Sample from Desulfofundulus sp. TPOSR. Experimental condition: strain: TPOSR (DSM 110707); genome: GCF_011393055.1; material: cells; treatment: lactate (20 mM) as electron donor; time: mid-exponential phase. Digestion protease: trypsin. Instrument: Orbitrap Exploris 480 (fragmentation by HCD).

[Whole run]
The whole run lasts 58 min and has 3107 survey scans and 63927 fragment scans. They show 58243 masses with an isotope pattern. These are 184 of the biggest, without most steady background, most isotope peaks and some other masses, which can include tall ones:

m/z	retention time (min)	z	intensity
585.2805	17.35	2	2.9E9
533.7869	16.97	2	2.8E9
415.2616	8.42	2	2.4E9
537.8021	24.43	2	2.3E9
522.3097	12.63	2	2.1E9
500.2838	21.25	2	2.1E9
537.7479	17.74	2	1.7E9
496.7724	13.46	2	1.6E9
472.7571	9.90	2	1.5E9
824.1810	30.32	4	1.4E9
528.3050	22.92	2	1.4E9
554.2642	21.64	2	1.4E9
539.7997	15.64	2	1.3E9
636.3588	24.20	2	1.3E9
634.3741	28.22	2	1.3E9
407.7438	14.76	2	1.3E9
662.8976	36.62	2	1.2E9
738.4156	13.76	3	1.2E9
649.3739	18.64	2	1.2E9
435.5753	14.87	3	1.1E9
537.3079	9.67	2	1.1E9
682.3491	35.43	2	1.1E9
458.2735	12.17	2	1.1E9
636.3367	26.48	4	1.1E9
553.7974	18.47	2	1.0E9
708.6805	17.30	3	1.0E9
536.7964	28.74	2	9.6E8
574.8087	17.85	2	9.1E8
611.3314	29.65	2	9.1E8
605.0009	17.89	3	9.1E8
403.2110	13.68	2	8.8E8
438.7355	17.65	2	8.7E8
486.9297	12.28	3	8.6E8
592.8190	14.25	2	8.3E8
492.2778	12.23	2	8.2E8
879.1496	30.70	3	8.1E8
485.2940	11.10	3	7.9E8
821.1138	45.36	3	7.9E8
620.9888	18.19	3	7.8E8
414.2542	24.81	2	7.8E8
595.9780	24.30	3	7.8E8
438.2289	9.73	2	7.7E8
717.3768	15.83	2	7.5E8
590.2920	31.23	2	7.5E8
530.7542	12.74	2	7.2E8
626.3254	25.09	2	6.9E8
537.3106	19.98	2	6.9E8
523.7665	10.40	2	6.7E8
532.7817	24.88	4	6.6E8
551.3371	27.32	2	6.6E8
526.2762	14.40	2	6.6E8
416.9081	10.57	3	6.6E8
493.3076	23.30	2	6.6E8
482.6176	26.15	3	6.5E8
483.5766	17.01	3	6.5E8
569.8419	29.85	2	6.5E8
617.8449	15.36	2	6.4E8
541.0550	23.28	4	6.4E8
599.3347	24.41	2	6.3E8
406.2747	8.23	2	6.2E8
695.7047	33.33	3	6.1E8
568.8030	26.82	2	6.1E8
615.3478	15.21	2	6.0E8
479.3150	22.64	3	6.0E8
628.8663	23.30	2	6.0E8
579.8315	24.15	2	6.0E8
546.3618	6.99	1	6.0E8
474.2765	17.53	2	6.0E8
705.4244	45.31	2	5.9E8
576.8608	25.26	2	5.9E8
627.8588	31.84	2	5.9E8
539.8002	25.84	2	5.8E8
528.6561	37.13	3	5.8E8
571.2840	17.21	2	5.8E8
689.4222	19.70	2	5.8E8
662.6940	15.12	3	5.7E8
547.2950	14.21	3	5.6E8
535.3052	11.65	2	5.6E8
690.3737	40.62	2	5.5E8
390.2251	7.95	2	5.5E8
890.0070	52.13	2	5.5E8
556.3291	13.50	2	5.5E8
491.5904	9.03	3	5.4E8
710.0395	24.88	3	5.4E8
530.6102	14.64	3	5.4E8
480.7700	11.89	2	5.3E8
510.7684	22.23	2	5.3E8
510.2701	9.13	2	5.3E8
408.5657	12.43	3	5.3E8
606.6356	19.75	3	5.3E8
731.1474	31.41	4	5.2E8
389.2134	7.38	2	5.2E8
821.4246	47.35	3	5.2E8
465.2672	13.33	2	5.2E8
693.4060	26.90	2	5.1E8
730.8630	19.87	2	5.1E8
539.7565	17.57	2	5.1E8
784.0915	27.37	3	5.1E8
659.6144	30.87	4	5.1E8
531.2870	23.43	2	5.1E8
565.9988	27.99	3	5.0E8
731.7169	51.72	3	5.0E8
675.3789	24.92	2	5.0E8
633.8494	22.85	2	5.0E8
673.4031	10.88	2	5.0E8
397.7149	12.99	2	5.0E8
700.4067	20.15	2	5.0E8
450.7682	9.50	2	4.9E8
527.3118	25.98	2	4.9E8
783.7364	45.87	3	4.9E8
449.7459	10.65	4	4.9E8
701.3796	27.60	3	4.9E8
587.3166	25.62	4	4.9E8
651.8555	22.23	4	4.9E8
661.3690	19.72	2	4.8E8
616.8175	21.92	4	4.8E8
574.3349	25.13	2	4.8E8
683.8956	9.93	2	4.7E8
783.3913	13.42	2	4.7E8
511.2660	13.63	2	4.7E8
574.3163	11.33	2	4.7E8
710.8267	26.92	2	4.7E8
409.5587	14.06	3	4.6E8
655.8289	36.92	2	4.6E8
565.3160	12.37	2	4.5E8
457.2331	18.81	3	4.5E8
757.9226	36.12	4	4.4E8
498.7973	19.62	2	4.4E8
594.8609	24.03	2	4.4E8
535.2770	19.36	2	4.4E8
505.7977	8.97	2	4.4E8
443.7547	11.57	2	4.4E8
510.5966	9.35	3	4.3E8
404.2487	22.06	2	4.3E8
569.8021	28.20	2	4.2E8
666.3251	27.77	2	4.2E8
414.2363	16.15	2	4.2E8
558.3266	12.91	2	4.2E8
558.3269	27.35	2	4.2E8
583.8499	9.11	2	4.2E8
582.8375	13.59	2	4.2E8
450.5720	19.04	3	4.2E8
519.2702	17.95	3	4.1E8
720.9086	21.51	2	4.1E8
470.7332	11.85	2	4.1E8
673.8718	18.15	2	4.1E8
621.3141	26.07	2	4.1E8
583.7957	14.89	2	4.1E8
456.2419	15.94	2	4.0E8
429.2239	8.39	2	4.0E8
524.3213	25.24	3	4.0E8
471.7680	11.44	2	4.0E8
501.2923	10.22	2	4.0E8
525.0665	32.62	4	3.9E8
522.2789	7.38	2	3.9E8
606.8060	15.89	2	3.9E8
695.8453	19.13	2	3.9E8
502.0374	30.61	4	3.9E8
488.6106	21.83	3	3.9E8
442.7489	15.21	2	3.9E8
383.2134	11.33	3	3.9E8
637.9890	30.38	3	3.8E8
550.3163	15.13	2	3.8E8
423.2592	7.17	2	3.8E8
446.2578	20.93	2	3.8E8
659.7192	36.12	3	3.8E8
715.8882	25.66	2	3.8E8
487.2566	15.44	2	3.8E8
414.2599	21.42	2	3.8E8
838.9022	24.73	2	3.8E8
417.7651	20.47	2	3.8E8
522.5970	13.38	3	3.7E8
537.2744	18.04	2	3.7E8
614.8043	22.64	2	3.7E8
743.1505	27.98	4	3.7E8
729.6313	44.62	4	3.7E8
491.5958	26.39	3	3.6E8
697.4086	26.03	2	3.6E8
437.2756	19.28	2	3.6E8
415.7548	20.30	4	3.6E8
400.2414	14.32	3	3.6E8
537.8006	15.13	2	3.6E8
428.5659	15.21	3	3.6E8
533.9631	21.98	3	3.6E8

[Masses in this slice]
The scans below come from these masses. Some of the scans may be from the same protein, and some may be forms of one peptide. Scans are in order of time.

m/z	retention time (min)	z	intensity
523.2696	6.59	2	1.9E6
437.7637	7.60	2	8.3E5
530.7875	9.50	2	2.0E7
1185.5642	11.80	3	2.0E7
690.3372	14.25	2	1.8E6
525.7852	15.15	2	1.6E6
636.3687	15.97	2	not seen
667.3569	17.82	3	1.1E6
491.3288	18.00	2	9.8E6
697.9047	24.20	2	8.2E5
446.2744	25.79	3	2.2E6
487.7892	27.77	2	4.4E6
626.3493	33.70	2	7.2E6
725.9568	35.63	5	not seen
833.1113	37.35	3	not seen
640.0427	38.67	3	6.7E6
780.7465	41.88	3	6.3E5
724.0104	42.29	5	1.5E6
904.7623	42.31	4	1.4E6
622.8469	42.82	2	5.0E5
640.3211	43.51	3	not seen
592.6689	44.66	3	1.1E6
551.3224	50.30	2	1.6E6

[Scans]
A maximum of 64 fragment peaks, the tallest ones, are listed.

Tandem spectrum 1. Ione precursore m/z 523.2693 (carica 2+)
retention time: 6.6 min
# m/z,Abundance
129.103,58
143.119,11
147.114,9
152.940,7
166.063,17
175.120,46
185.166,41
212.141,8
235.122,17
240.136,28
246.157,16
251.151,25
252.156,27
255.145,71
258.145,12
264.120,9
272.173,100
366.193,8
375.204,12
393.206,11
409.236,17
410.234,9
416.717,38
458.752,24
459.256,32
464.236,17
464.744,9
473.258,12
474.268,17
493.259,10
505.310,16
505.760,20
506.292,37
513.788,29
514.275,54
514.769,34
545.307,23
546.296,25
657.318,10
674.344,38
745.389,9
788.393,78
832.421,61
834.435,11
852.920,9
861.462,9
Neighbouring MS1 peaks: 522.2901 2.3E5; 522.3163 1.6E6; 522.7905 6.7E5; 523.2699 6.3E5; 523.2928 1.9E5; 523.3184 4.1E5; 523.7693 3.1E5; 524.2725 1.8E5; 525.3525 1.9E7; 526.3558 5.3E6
Matched peaks: y1 +R at 175.120, y2 +A at 246.157, y3 +E at 375.204, y4 +V at 474.268, y5 +A at 545.307, y6 +E at 674.344, y7 +N at 788.393, y8²⁺ +K at 458.752, b2 +EK at 258.145, y6-NH3 at 657.318, b2-H2O at 240.136
Sequence: EKNEAVEAR
Confidence: 0.99

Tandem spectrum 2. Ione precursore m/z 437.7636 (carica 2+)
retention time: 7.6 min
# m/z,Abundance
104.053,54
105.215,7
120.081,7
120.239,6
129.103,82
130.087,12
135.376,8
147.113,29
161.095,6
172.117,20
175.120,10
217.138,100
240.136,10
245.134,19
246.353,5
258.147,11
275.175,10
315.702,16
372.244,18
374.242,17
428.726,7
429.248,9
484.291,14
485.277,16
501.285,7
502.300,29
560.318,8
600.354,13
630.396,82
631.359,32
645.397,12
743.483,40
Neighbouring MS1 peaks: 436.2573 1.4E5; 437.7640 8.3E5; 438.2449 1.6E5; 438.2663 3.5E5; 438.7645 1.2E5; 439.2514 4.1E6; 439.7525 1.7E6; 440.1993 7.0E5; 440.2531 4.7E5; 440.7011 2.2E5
Matched peaks: y1 +K at 147.113, y2 +Q at 275.175, y3 +V at 374.242, y4 +Q at 502.300, y5 +K at 630.396, y5²⁺ at 315.702, y6 +L at 743.483, y6²⁺ at 372.244, b2 +ML at 245.134, b4 +KQ at 501.285, b5 +V at 600.354, y1-H2O at 129.103, y1-NH3 at 130.087, y2-NH3 at 258.147, y4-H2O at 484.291, y4-NH3 at 485.277, a2 at 217.138, prec-NH3²⁺ at 429.248, imm. M at 104.053
Sequence: MLKQVQK
Confidence: 0.99

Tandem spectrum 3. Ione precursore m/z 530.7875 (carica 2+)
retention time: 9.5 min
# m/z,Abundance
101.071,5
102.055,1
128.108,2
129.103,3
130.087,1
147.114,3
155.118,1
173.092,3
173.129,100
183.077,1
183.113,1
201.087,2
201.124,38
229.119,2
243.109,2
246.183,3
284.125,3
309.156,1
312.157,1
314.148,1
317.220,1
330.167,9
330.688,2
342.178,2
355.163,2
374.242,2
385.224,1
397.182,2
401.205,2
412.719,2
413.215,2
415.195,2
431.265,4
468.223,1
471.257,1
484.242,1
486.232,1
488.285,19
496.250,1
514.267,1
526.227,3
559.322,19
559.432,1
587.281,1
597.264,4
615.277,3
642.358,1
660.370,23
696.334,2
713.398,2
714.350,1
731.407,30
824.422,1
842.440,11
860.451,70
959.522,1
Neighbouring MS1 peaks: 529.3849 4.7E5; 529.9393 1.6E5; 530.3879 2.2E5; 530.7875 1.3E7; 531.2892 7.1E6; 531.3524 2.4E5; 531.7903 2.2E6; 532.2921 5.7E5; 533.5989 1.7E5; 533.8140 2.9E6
Matched peaks: y1 +K at 147.114, y2 +V at 246.183, y3 +A at 317.220, y4 +G at 374.242, y5 +G at 431.265, y6 +G at 488.285, y7 +A at 559.322, y8 +T at 660.370, y8²⁺ at 330.688, y9 +A at 731.407, y10 +E at 860.451, y11 +V at 959.522, b2 +TV at 201.124, b3 +E at 330.167, b4 +A at 401.205, y1-H2O at 129.103, y1-NH3 at 130.087, y6-NH3 at 471.257, y8-H2O at 642.358, y9-H2O at 713.398, y10-H2O at 842.440, b2-H2O at 183.113, b3-H2O at 312.157, b5-H2O at 484.242, a2 at 173.129, AT internal at 173.092, EA-H2O internal at 183.077, EA internal at 201.087, VE internal at 229.119, AGGG internal at 243.109, imm. E at 102.055
Sequence: TVEATAGGGAVK
Confidence: 0.99

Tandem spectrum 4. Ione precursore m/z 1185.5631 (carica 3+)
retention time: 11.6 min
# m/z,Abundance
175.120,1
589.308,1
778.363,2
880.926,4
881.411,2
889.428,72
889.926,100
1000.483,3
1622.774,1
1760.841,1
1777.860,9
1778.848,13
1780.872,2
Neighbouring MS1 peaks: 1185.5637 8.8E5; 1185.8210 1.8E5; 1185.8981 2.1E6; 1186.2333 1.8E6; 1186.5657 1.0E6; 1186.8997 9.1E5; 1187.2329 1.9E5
Matched peaks: none
Sequence: no confident match

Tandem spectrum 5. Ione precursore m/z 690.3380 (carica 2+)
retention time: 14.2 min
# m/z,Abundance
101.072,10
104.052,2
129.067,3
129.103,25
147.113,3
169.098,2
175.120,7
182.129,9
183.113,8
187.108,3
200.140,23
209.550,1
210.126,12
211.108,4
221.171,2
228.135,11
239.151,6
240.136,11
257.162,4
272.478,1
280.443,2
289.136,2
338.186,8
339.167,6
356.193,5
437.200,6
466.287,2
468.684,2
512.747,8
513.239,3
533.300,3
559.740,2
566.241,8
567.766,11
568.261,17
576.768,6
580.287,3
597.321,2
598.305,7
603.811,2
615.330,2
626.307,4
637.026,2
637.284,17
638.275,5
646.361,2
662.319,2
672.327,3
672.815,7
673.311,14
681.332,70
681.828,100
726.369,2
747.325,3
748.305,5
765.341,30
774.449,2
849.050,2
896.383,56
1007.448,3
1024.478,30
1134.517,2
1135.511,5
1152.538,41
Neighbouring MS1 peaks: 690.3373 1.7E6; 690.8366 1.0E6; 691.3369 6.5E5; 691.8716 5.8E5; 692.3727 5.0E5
Matched peaks: y1 +R at 175.120, y3 +MM at 437.200, y4 +E at 566.241, y5 +A at 637.284, y6 +Q at 765.341, y7 +M at 896.383, y8 +K at 1024.478, y8²⁺ at 512.747, y9 +Q at 1152.538, y9²⁺ at 576.768, y10²⁺ +V at 626.307, b2 +QV at 228.135, b3 +Q at 356.193, b5 +KM at 615.330, y2-NH3 at 289.136, y6-H2O at 747.325, y6-NH3 at 748.305, y8-NH3 at 1007.448, y9-H2O at 1134.517, y9-NH3 at 1135.511, y9-H2O²⁺ at 567.766, y9-NH3²⁺ at 568.261, b2-H2O at 210.126, b2-NH3 at 211.108, b3-H2O at 338.186, b3-NH3 at 339.167, b5-H2O at 597.321, b5-NH3 at 598.305, b6-NH3 at 726.369, a1 at 101.072, a2 at 200.140, prec-H2O²⁺ at 681.332, prec-NH3²⁺ at 681.828, QK internal at 257.162, imm. M at 104.052
Sequence: QVQKMQAEMMR
Confidence: 0.99

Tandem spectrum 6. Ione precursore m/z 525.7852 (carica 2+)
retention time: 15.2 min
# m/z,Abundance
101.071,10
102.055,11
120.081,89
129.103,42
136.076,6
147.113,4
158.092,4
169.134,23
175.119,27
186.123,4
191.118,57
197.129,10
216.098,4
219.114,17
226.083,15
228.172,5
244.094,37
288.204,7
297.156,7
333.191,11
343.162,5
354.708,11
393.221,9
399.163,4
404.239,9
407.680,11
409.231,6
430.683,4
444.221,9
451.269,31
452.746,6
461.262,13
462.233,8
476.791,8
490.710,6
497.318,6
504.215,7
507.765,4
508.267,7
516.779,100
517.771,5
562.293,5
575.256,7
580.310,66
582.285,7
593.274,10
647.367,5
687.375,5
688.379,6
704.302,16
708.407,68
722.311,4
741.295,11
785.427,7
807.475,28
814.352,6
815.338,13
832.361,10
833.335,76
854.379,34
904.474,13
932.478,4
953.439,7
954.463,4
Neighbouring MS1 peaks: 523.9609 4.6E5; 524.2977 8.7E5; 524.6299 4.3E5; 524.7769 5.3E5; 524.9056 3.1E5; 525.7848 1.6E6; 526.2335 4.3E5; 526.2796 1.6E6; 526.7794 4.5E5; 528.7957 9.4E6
Matched peaks: y1 +R at 175.119, y2 +L at 288.204, y3 +Y at 451.269, y4 +E at 580.310, y5 +K at 708.407, y5²⁺ at 354.708, y6 +V at 807.475, y6²⁺ at 404.239, y7²⁺ +N at 461.262, b2 +EN at 244.094, b3 +V at 343.162, y1-NH3 at 158.092, y7-NH3²⁺ at 452.746, b2-H2O at 226.083, b5-H2O at 582.285, a1 at 102.055, a2 at 216.098, prec-H2O²⁺ at 516.779, VK internal at 228.172, imm. Y at 136.076
Sequence: ENVKEYLR
Confidence: 0.99

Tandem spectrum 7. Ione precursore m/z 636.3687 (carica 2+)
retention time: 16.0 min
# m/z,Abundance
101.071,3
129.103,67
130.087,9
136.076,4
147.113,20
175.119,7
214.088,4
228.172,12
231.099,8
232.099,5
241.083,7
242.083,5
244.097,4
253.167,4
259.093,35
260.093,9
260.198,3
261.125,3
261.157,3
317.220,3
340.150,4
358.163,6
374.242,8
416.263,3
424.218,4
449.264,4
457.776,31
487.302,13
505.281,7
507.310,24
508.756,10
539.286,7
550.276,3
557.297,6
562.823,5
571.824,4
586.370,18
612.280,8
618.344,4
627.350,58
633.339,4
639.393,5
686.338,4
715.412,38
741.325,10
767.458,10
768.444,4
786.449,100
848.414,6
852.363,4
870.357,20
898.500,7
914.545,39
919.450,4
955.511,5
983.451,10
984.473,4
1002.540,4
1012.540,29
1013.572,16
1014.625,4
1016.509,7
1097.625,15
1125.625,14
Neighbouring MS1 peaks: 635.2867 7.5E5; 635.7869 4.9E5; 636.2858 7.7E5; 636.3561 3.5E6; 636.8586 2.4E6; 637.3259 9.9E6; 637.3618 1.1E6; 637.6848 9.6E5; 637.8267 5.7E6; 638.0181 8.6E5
Matched peaks: y1 +K at 147.113, y2 +I at 260.198, y3 +G at 317.220, y4 +G at 374.242, y5 +M at 505.281, y6 +Q at 633.339, y9 +QQL at 1002.540, b5 at 639.393, b6 +Q at 767.458, b7 +M at 898.500, b8 +G at 955.511, b9 +G at 1012.540, b10 +I at 1125.625, y1-H2O at 129.103, y1-NH3 at 130.087, b2-NH3 at 253.167, a10 at 1097.625, imm. Q at 101.071
Sequence: IRQQLQMGGIK
Confidence: 0.99
Likely interfering peptide: EEVKAEVAQLR (2+, m/z 636.36): y1 at 175.119, b2 at 259.093, b3 at 358.163, y3 at 416.263, y4 at 487.302, b5 at 557.297, y5 at 586.370, b6 at 686.338, y6 at 715.412, y7 at 786.449, y8 at 914.545

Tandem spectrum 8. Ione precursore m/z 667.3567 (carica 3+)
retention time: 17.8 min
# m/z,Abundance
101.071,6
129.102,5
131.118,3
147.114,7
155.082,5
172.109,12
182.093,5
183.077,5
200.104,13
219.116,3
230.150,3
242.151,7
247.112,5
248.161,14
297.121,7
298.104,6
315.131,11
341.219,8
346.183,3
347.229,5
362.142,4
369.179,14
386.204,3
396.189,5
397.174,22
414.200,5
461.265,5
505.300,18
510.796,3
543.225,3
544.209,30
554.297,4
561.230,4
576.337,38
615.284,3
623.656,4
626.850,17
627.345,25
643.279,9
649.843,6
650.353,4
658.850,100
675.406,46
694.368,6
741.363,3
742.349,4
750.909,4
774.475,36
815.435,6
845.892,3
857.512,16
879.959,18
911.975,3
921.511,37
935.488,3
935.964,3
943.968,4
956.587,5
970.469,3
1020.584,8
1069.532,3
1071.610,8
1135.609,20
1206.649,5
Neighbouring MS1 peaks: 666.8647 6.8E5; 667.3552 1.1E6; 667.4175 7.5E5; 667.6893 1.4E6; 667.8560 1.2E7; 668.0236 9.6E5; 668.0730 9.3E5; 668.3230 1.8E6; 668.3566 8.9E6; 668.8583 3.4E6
Matched peaks: y1 +K at 147.114, y15²⁺ at 694.368, y16²⁺ +L at 750.909, y17²⁺ +E at 815.435, y18²⁺ +E at 879.959, b2 +LQ at 242.151, y1-H2O at 129.102, imm. Q at 101.071
Sequence: LQEELGNRTVEATAGGGAVK
Confidence: 0.90
Likely interfering peptide: QADVM(+15.99)VVAGTVTK (2+, m/z 667.86): b2 at 200.104, y2 at 248.161, b3 at 315.131, y3 at 347.229, b4 at 414.200, y5 at 505.300, y6 at 576.337, y7 at 675.406, y8 at 774.475, y9 at 921.511, y10 at 1020.584, y11 at 1135.609, y12 at 1206.649

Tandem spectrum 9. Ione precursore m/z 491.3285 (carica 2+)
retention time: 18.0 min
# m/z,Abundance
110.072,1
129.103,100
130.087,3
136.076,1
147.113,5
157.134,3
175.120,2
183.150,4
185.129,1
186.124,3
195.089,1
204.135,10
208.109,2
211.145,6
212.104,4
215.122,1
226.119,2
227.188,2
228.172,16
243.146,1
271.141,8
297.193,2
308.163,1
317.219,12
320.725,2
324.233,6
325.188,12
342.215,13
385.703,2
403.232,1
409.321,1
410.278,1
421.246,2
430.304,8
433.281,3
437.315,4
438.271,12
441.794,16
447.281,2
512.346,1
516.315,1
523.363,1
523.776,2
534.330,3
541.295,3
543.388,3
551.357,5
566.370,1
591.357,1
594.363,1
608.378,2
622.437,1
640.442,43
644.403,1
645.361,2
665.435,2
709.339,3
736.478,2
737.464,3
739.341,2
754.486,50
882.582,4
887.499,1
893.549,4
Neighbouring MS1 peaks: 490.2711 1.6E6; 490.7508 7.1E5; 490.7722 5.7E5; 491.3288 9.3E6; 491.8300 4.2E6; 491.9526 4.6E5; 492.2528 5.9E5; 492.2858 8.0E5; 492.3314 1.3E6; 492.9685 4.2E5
Matched peaks: y1 +K at 147.113, y2 +G at 204.135, y3 +L at 317.219, y4 +I at 430.304, y5 +L at 543.388, y6 +P at 640.442, y6²⁺ at 320.725, y7 +N at 754.486, y8 +K at 882.582, y8²⁺ at 441.794, b2 +VK at 228.172, b3 +N at 342.215, b6 +PLI at 665.435, y1-H2O at 129.103, y1-NH3 at 130.087, y2-H2O at 186.124, y7-NH3 at 737.464, y8-NH3²⁺ at 433.281, b2-NH3 at 211.145, b3-NH3 at 325.188, NP internal at 212.104, KN internal at 243.146, PLIL internal at 437.315, NPLI internal at 438.271
Sequence: VKNPLILGK
Confidence: 0.99

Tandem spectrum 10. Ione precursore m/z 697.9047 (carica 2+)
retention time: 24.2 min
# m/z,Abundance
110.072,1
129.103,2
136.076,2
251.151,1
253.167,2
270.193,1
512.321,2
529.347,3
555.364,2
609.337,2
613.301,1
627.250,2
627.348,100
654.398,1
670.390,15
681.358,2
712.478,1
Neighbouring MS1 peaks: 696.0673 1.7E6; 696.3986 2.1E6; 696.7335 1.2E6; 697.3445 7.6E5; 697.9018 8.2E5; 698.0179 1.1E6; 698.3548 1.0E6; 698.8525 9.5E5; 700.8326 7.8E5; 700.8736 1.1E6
Matched peaks: y1-H2O at 129.103, imm. H at 110.072
Sequence: TTVALHIIAEAQK
Confidence: 0.60

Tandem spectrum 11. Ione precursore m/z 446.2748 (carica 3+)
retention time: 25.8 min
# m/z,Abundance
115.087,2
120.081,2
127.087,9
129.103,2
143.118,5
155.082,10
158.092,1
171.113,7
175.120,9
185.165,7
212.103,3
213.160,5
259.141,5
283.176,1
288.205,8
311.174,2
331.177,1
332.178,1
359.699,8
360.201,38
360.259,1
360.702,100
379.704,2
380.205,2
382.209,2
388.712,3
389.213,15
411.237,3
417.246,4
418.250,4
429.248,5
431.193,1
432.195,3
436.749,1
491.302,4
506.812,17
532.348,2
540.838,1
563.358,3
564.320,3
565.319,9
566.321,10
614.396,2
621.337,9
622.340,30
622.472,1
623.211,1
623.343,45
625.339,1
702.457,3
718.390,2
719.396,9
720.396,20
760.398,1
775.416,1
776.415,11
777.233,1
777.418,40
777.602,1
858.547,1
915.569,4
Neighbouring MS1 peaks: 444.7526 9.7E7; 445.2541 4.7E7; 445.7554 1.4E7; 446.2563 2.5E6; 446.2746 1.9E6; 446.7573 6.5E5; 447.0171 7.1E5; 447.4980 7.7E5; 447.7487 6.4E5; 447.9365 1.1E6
Matched peaks: none
Sequence: unidentified

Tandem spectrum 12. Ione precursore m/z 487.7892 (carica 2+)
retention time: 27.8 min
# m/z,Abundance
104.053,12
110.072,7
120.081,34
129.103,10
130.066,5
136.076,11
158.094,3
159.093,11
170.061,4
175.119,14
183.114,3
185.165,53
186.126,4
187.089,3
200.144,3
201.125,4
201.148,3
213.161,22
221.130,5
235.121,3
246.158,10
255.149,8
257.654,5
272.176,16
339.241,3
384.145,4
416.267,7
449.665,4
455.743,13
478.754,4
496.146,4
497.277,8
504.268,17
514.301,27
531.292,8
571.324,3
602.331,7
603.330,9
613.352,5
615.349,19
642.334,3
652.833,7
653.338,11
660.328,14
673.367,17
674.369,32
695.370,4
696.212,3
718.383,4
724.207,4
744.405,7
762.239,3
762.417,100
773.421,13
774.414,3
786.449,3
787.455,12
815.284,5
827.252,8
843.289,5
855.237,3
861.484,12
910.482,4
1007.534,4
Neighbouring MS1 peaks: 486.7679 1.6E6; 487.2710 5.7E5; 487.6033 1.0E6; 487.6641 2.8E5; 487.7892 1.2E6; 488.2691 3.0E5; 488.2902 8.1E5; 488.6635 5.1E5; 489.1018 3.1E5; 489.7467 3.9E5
Matched peaks: y1 +R at 175.119, y4 +PLE at 514.301, y4²⁺ at 257.654, y5 +T at 615.349, y6 +F at 762.417, y7 +V at 861.484, b2 +IV at 213.161, y1-NH3 at 158.094, y4-NH3 at 497.277, y6-H2O at 744.405, a2 at 185.165, imm. F at 120.081
Sequence: IVFTPLER
Confidence: 0.98

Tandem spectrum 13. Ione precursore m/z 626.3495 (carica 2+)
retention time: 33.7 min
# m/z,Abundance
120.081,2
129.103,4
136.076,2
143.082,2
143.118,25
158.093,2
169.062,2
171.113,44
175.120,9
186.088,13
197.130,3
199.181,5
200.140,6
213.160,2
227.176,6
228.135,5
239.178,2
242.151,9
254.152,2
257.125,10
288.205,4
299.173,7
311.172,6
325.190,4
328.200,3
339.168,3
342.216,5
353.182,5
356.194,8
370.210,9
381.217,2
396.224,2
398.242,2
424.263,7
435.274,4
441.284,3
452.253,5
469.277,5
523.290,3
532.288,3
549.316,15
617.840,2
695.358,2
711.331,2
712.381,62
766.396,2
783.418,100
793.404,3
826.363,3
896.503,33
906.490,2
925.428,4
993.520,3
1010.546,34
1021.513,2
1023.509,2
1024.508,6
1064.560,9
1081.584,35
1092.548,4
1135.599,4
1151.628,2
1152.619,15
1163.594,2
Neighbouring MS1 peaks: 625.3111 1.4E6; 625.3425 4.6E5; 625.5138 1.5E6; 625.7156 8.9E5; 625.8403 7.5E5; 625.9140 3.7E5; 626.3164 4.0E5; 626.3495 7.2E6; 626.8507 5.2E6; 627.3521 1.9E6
Matched peaks: y1 +R at 175.120, y2 +L at 288.205, y3 +F at 435.274, y4 +N at 549.316, y5 +Y at 712.381, y6 +A at 783.418, y7 +L at 896.503, y8 +N at 1010.546, y9 +A at 1081.584, y10 +A at 1152.619, b2 +VA at 171.113, b3 +A at 242.151, b4 +N at 356.194, b5 +L at 469.277, y1-NH3 at 158.093, y4-NH3 at 532.288, y5-NH3 at 695.358, y6-NH3 at 766.396, y8-NH3 at 993.520, y9-NH3 at 1064.560, y10-NH3 at 1135.599, b4-NH3 at 339.168, b5-NH3 at 452.253, b6-NH3 at 523.290, a2 at 143.118, a4 at 328.200, a5 at 441.284, prec-NH3²⁺ at 617.840, AA internal at 143.082, AN internal at 186.088, NL-CO internal at 200.140, NL internal at 228.135, AAN internal at 257.125, ANL internal at 299.173, AANL internal at 370.210, imm. F at 120.081, imm. Y at 136.076
Sequence: VAANLAYNFLR
Confidence: 0.99

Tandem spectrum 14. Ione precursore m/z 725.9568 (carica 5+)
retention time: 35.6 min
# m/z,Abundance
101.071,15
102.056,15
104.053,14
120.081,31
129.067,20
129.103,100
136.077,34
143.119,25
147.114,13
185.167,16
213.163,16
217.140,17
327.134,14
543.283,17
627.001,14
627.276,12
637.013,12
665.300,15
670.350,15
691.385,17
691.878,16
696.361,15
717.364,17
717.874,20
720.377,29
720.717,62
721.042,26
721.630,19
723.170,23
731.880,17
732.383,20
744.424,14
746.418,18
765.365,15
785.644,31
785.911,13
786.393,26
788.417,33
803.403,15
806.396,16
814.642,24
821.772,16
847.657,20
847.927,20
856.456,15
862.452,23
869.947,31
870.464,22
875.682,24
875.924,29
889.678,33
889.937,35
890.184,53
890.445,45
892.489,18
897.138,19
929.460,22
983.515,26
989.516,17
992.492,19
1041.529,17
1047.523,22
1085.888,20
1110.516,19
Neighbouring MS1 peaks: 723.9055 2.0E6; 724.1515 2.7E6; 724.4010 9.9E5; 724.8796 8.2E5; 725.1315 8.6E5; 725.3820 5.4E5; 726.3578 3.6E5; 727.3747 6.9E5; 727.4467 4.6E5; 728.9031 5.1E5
Matched peaks: none
Sequence: unassigned

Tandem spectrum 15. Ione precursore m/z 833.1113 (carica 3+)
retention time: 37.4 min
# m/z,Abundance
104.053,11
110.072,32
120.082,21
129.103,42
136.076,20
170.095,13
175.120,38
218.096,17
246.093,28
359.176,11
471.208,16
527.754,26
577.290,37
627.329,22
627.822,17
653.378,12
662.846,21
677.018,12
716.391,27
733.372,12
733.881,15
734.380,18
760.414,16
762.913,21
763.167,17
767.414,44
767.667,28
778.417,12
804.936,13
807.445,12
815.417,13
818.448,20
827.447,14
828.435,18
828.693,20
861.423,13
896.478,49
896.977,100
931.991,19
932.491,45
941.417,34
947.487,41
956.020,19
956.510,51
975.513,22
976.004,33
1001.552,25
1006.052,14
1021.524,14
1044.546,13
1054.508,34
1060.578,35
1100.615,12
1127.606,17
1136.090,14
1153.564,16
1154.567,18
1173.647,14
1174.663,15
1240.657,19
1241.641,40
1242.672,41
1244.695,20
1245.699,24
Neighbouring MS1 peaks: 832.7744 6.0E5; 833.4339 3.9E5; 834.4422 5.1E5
Matched peaks: y1 +R at 175.120, y7 at 818.448, y8 +E at 947.487, y9 +L at 1060.578, y10 +L at 1173.647, y11 +A at 1244.695, b9 at 941.417, b9²⁺ at 471.208, b10 +I at 1054.508, b10²⁺ at 527.754, b11 +V at 1153.564, b11²⁺ at 577.290, y15-NH3²⁺ at 827.447, b11 M+1 at 1154.567, y11 M+1 at 1245.699
Sequence: RQPSADNGDIVVALLEDEATVKR isolated at M+1
Confidence: 0.90

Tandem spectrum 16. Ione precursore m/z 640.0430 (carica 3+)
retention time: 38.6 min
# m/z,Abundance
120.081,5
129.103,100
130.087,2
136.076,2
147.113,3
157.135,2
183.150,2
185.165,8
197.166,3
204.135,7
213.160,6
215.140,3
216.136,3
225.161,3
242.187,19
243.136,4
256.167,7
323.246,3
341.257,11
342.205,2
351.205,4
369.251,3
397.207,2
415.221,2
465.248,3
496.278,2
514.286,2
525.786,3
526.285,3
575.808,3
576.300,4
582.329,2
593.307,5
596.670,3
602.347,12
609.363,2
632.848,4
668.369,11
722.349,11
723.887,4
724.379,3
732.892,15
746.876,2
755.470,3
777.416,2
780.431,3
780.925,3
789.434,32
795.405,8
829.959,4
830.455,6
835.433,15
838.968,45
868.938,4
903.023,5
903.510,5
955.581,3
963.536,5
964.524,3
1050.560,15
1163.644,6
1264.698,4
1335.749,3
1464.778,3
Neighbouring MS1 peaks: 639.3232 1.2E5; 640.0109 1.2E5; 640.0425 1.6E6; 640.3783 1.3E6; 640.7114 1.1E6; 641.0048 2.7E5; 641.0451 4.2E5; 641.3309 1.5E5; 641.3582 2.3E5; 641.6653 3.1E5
Matched peaks: y1 +K at 147.113, y2 +G at 204.135, y3 +F at 351.205, y4 +N at 465.248, y5 +Q at 593.307, y6 +E at 722.349, y7 +I at 835.433, y8 +K at 963.536, y9 +S at 1050.560, y9²⁺ at 525.786, y10 +L at 1163.644, y10²⁺ at 582.329, y11 +T at 1264.698, y11²⁺ at 632.848, y12 +A at 1335.749, y12²⁺ at 668.369, y13 +E at 1464.778, y13²⁺ at 732.892, y14²⁺ +L at 789.434, y15²⁺ +V at 838.968, y16²⁺ +K at 903.023, y16³⁺ at 602.347, b2 +LK at 242.187, b3 +V at 341.257, b7 at 755.470, b9 +LS at 955.581, y1-H2O at 129.103, y1-NH3 at 130.087, y13-H2O²⁺ at 723.887, y13-NH3²⁺ at 724.379, y14-H2O²⁺ at 780.431, y14-NH3²⁺ at 780.925, y15-H2O²⁺ at 829.959, y15-NH3²⁺ at 830.455, b2-NH3 at 225.161, b3-H2O at 323.246, VL-CO internal at 185.165, VL internal at 213.160, TL internal at 215.140, SK internal at 216.136, LE internal at 243.136, VLE internal at 342.205, LEAT internal at 415.221, imm. F at 120.081, y9²⁺ M+1 at 526.285
Sequence: LKVLEATLSKIEQNFGK
Confidence: 0.99

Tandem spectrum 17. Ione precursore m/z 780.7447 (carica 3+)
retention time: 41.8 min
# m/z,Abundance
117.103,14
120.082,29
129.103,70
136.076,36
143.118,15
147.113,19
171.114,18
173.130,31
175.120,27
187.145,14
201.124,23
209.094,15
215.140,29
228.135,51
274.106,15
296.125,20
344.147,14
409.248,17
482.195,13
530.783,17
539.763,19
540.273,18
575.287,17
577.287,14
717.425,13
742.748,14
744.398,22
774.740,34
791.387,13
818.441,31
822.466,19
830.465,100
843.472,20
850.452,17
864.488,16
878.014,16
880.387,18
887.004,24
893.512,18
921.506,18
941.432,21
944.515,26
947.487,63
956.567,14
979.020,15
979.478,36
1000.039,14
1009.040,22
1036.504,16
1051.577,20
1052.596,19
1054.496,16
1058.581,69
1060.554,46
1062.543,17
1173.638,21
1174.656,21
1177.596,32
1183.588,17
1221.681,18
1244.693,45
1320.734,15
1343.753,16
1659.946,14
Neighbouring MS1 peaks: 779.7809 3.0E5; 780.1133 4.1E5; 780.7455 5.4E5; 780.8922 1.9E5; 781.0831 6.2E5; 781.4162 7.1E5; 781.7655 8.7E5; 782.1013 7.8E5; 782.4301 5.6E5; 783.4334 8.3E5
Matched peaks: y1 +R at 175.120, y7 at 818.441, y8 +E at 947.487, y9 +L at 1060.554, y9²⁺ at 530.783, y10 +L at 1173.638, y11 +A at 1244.693, y12 +V at 1343.753, y16²⁺ at 864.488, y17²⁺ +N at 921.506, y18²⁺ +D at 979.020, b2-NH3 at 209.094, b3-NH3 at 296.125, b5-NH3 at 482.195, b9-H2O at 880.387, prec-H2O³⁺ at 774.740, SAD internal at 274.106
Sequence: QPSADNGDIVVALLEDEATVKR
Confidence: 0.90
Likely interfering peptide: IGLFSKDMGIDLGTANSLVYVK (3+, m/z 781.09): y1 at 147.113, b2 at 171.114, y3 at 409.248, y8 at 893.512, y10 at 1051.577, b11 at 1177.596

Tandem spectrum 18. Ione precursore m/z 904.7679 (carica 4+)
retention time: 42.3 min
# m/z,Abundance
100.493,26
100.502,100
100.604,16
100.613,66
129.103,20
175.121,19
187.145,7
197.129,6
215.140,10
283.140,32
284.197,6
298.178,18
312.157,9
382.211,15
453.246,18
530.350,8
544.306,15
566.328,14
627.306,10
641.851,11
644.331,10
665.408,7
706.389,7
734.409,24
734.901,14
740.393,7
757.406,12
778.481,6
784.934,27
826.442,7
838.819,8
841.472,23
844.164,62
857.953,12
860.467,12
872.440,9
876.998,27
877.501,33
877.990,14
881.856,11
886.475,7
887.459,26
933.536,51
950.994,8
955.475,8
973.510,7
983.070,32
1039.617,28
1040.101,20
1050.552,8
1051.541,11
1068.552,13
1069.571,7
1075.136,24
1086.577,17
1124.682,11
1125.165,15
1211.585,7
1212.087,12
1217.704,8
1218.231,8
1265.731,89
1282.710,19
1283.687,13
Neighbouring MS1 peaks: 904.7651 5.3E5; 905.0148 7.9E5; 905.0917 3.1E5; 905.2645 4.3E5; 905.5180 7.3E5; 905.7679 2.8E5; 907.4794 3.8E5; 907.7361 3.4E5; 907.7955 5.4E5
Matched peaks: y5 at 544.306, y12 at 1282.710, y12²⁺ at 641.851, y14²⁺ +GK at 734.409, y15²⁺ +T at 784.934, y16²⁺ +L at 841.472, y17²⁺ +A at 876.998, y18²⁺ +I at 933.536, y19²⁺ +V at 983.070, y20²⁺ +L at 1039.617, y21²⁺ +A at 1075.136, y22²⁺ +V at 1124.682, y25²⁺ +PGQ at 1265.731, y25³⁺ at 844.164, y26³⁺ +I at 881.856, b2 +IT at 215.140, b6 at 644.331, b7 +I at 757.406, b8 +D at 872.440, b10 +TI at 1086.577, y1-H2O at 129.103, b2-H2O at 197.129, b3-H2O at 298.178, b6-NH3 at 627.306, b7-NH3 at 740.393, b9-H2O at 955.475, b10-H2O at 1068.552, a2 at 187.145, PGQ internal at 283.140, VAL internal at 284.197, PGQV internal at 382.211, PGQVA internal at 453.246, y17²⁺ M+1 at 877.501
Sequence: ITTVDNIDTIPGQVALVIALTGKPGHYGVKPTAQK
Confidence: 0.90

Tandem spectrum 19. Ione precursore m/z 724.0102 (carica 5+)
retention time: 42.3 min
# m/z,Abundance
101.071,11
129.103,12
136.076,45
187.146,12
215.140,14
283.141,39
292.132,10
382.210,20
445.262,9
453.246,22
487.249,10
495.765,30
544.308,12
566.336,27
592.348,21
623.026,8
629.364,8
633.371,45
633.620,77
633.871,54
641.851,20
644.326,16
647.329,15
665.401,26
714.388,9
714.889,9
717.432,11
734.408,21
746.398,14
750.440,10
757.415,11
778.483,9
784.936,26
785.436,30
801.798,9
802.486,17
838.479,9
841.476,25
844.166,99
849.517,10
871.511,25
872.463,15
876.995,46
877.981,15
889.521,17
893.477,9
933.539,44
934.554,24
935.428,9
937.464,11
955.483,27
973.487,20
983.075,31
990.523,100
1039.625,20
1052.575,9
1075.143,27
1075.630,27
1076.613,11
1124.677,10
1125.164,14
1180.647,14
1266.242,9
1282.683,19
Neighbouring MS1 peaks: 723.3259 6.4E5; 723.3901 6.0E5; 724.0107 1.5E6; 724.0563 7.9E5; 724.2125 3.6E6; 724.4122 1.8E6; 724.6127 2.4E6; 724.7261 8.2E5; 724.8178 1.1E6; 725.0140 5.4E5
The same neutral mass as scan 18, at another charge and at about the same time. Recurring here: that scan's y16²⁺, y17²⁺, y18²⁺, y19²⁺, y20²⁺, y21²⁺, y22²⁺ and y25³⁺.
Matched peaks: y5 at 544.308, y12 at 1282.683, y12²⁺ at 641.851, y14²⁺ +GK at 734.408, y15²⁺ +T at 784.936, y16²⁺ +L at 841.476, y17²⁺ +A at 876.995, y18²⁺ +I at 933.539, y19²⁺ +V at 983.075, y20²⁺ +L at 1039.625, y21²⁺ +A at 1075.143, y22²⁺ +V at 1124.677, y25³⁺ +PGQ at 844.166, b2 +IT at 215.140, b6 at 644.326, b7 +I at 757.415, b9 +DT at 973.487, y1-H2O at 129.103, b9-H2O at 955.483, a2 at 187.146, PGQ internal at 283.141, PGQV internal at 382.210, PGQVA internal at 453.246, PGQVAL internal at 566.336, imm. Q at 101.071, imm. Y at 136.076, y15²⁺ M+1 at 785.436
Sequence: ITTVDNIDTIPGQVALVIALTGKPGHYGVKPTAQK
Confidence: 0.90
Likely interfering peptide: VHLIEPLSYQPFVNLMNR (3+, m/z 724.06): b5 at 592.348, y5 at 647.329, y6 at 746.398, b7 at 802.486, b8 at 889.521, y7 at 893.477, y8 at 990.523, b10 at 1180.647

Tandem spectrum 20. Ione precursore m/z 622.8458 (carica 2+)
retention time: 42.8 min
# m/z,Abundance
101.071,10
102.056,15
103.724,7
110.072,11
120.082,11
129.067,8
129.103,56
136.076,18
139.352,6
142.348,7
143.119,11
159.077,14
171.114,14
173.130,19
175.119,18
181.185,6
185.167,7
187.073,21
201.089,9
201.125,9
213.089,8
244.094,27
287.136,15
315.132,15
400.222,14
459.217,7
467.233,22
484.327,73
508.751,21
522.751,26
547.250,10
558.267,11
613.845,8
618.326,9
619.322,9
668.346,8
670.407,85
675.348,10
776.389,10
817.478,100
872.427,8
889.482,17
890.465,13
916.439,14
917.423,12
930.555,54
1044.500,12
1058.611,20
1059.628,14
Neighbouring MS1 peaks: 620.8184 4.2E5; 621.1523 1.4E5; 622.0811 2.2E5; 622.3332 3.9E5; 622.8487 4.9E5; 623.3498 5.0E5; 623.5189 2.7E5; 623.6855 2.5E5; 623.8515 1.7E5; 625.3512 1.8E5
Matched peaks: y1 +R at 175.119, y4 +PVL at 484.327, y5 +W at 670.407, y6 +F at 817.478, y7 +L at 930.555, y9 +GA at 1058.611, b2 +GE at 187.073, b3 +G at 244.094, b4 +A at 315.132, a2 at 159.077, a4 at 287.136, prec-H2O²⁺ at 613.845, GA-CO internal at 101.071, GA internal at 129.067, imm. E at 102.056, imm. F at 120.082
Sequence: GEGALFWPVLR
Confidence: 0.99

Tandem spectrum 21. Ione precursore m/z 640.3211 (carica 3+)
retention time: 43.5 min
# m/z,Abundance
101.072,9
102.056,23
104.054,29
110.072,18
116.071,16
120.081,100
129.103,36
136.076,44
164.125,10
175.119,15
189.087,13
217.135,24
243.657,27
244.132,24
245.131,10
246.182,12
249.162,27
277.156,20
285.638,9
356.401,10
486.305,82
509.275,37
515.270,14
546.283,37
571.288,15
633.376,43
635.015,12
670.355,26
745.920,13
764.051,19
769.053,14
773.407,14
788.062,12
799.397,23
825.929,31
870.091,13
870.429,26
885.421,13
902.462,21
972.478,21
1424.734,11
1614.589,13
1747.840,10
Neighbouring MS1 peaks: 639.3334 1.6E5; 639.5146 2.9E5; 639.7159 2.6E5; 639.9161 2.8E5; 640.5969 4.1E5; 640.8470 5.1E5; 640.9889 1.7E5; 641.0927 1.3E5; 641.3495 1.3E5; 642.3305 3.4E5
Matched peaks: y1 +R at 175.119, y4 +WQG at 546.283, y6 +NL at 773.407, y7 +E at 902.462, b5 at 571.288, b6 +V at 670.355, b7 +E at 799.397, b8 +A at 870.429, y7-NH3 at 885.421, imm. Q at 101.072, imm. E at 102.056, imm. F at 120.081
Sequence: RVDEAVEAFENLWQGR
Confidence: 0.99

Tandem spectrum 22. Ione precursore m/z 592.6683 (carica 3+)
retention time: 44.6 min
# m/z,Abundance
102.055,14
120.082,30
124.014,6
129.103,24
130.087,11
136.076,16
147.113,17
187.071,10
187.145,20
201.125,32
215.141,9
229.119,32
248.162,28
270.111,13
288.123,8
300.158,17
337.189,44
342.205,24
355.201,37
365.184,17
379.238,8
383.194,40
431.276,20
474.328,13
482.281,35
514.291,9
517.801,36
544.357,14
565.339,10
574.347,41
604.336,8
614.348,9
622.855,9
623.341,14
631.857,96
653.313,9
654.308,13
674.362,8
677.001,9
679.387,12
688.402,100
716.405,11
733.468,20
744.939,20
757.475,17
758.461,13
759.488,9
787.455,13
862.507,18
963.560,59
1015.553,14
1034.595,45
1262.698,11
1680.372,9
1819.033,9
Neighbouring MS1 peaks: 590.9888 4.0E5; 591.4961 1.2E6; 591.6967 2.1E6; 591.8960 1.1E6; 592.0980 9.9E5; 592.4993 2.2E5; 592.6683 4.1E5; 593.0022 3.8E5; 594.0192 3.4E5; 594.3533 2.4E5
Matched peaks: y1 +K at 147.113, y2 +T at 248.162, y6 at 733.468, y7 +E at 862.507, y8 +T at 963.560, y8²⁺ at 482.281, y9 +A at 1034.595, y9²⁺ at 517.801, y10²⁺ +L at 574.347, y11 +D at 1262.698, y11²⁺ at 631.857, y12²⁺ +L at 688.402, y13²⁺ +L at 744.939, b2 +EG at 187.071, b3 +T at 288.123, b5 +LL at 514.291, y1-H2O at 129.103, y1-NH3 at 130.087, y10-H2O²⁺ at 565.339, y11-H2O²⁺ at 622.855, y11-NH3²⁺ at 623.341, y12-H2O²⁺ at 679.387, b3-H2O at 270.111, b4-H2O at 383.194, a1 at 102.055, TL-CO internal at 187.145, VT internal at 201.125, TL internal at 215.141, LD internal at 229.119, DLA internal at 300.158, LLD internal at 342.205
Sequence: EGTLLDLATEMK(+14.02)IVTK
Confidence: 0.45

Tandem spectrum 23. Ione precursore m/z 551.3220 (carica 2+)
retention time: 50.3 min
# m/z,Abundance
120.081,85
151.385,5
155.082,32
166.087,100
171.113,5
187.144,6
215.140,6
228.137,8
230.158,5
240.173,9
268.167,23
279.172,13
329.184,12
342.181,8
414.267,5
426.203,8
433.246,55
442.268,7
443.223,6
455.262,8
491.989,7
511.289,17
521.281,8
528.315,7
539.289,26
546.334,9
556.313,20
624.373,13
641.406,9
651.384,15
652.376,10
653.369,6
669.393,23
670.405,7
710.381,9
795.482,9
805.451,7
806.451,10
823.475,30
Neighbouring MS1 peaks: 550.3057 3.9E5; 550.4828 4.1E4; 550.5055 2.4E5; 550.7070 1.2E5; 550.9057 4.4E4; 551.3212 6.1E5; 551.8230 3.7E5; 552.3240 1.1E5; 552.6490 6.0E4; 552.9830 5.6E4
Matched peaks: y1 +F at 166.087, y2 +L at 279.172, y4 +PG at 433.246, y5 +L at 546.334, b2 +LT at 215.140, b4 +GG at 329.184, b5 +L at 442.268, b6 +N at 556.313, b7 +L at 669.393, b9 +PG at 823.475, b6-NH3 at 539.289, b7-H2O at 651.384, b7-NH3 at 652.376, b9-NH3 at 806.451, a2 at 187.144, a6 at 528.315, a7 at 641.406, a9 at 795.482, PG internal at 155.082, GL internal at 171.113, LN internal at 228.137, LPG internal at 268.167, GGLN internal at 342.181, imm. F at 120.081
Sequence: LTGGLNLPGLF
Confidence: 0.80
Close rivals: LTGGLNIPGLF (confidence 0.15)
The I/L forms fit the peaks equally well.

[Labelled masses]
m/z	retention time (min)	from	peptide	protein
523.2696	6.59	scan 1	EKNEAVEAR	Copper transport outer membrane protein, MctB (A0A1M6I6Y3)
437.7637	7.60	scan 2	MLKQVQK	Nucleoid-associated protein SAMN02745219_02096 (A0A1M6HTV7)
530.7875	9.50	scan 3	TVEATAGGGAVK	Nucleoid-associated protein SAMN02745219_02096 (A0A1M6HTV7)
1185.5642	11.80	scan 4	unlabelled	-
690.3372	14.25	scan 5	QVQKMQAEMMR	Nucleoid-associated protein SAMN02745219_02096 (A0A1M6HTV7)
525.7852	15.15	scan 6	ENVKEYLR	recA
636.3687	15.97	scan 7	IRQQLQMGGIK	recA
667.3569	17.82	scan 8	LQEELGNRTVEATAGGGAVK	Nucleoid-associated protein SAMN02745219_02096 (A0A1M6HTV7)
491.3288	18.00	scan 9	VKNPLILGK	lexA
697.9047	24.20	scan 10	TTVALHIIAEAQK (uncertain)	recA, if the peptide is right
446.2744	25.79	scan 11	unlabelled	-
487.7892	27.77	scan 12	IVFTPLER	SNF2 family N-terminal domain-containing protein (A0A1M6CQ88)
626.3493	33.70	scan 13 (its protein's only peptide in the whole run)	VAANLAYNFLR	Sigma-70 family RNA polymerase sigma factor (A0A6N7ISF3) (rests on one peptide)
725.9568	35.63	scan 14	unlabelled	-
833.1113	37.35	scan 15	RQPSADNGDIVVALLEDEATVKR isolated at M+1	lexA
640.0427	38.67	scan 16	LKVLEATLSKIEQNFGK	recA
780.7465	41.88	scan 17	QPSADNGDIVVALLEDEATVKR	lexA
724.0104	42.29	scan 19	ITTVDNIDTIPGQVALVIALTGKPGHYGVKPTAQK	Copper transport outer membrane protein, MctB (A0A1M6I6Y3)
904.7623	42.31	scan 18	ITTVDNIDTIPGQVALVIALTGKPGHYGVKPTAQK	Copper transport outer membrane protein, MctB (A0A1M6I6Y3)
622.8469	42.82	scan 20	GEGALFWPVLR	SNF2 family N-terminal domain-containing protein (A0A1M6CQ88)
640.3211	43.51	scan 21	RVDEAVEAFENLWQGR	SNF2 family N-terminal domain-containing protein (A0A1M6CQ88)
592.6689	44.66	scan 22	EGTLLDLATEMK(+14.02)IVTK (only a guess)	recA, if the peptide is right
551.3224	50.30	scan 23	LTGGLNLPGLF (I or L uncertain)	Nucleoid-associated protein SAMN02745219_02096 (A0A1M6HTV7)

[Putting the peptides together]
- Scans 1, 18 and 19: 2 peptides of Copper transport outer membrane protein, MctB (SAMN02745219_02225, A0A1M6I6Y3, Desulfofundulus thermosubterraneus). These scans cover residues 56-64 and 249-283 of its 309 residues.
- Scans 2, 3, 5, 8 and 23: 5 peptides of Nucleoid-associated protein SAMN02745219_02096 (SAMN02745219_02096, A0A1M6HTV7, Desulfofundulus thermosubterraneus). These scans cover residues 9-42 and 95-105 of its 105 residues.
- Scans 6, 7 and 16: 3 peptides of Protein RecA (recA, A0A1M6B8S5, Desulfofundulus thermosubterraneus). These scans cover residues 21-37, 317-324 and 337-347 of its 358 residues. Scans 10 and 22 may belong here too.
- Scans 9, 15 and 17: 3 peptides of LexA repressor (lexA, A0A1M6BKH9, Desulfofundulus thermosubterraneus). These scans cover residues 142-164 and 186-194 of its 202 residues.
- Scans 12, 20 and 21: 3 peptides of SNF2 family N-terminal domain-containing protein (SAMN02745219_00717, A0A1M6CQ88, Desulfofundulus thermosubterraneus). These scans cover residues 213-228, 628-635 and 1200-1210 of its 1303 residues.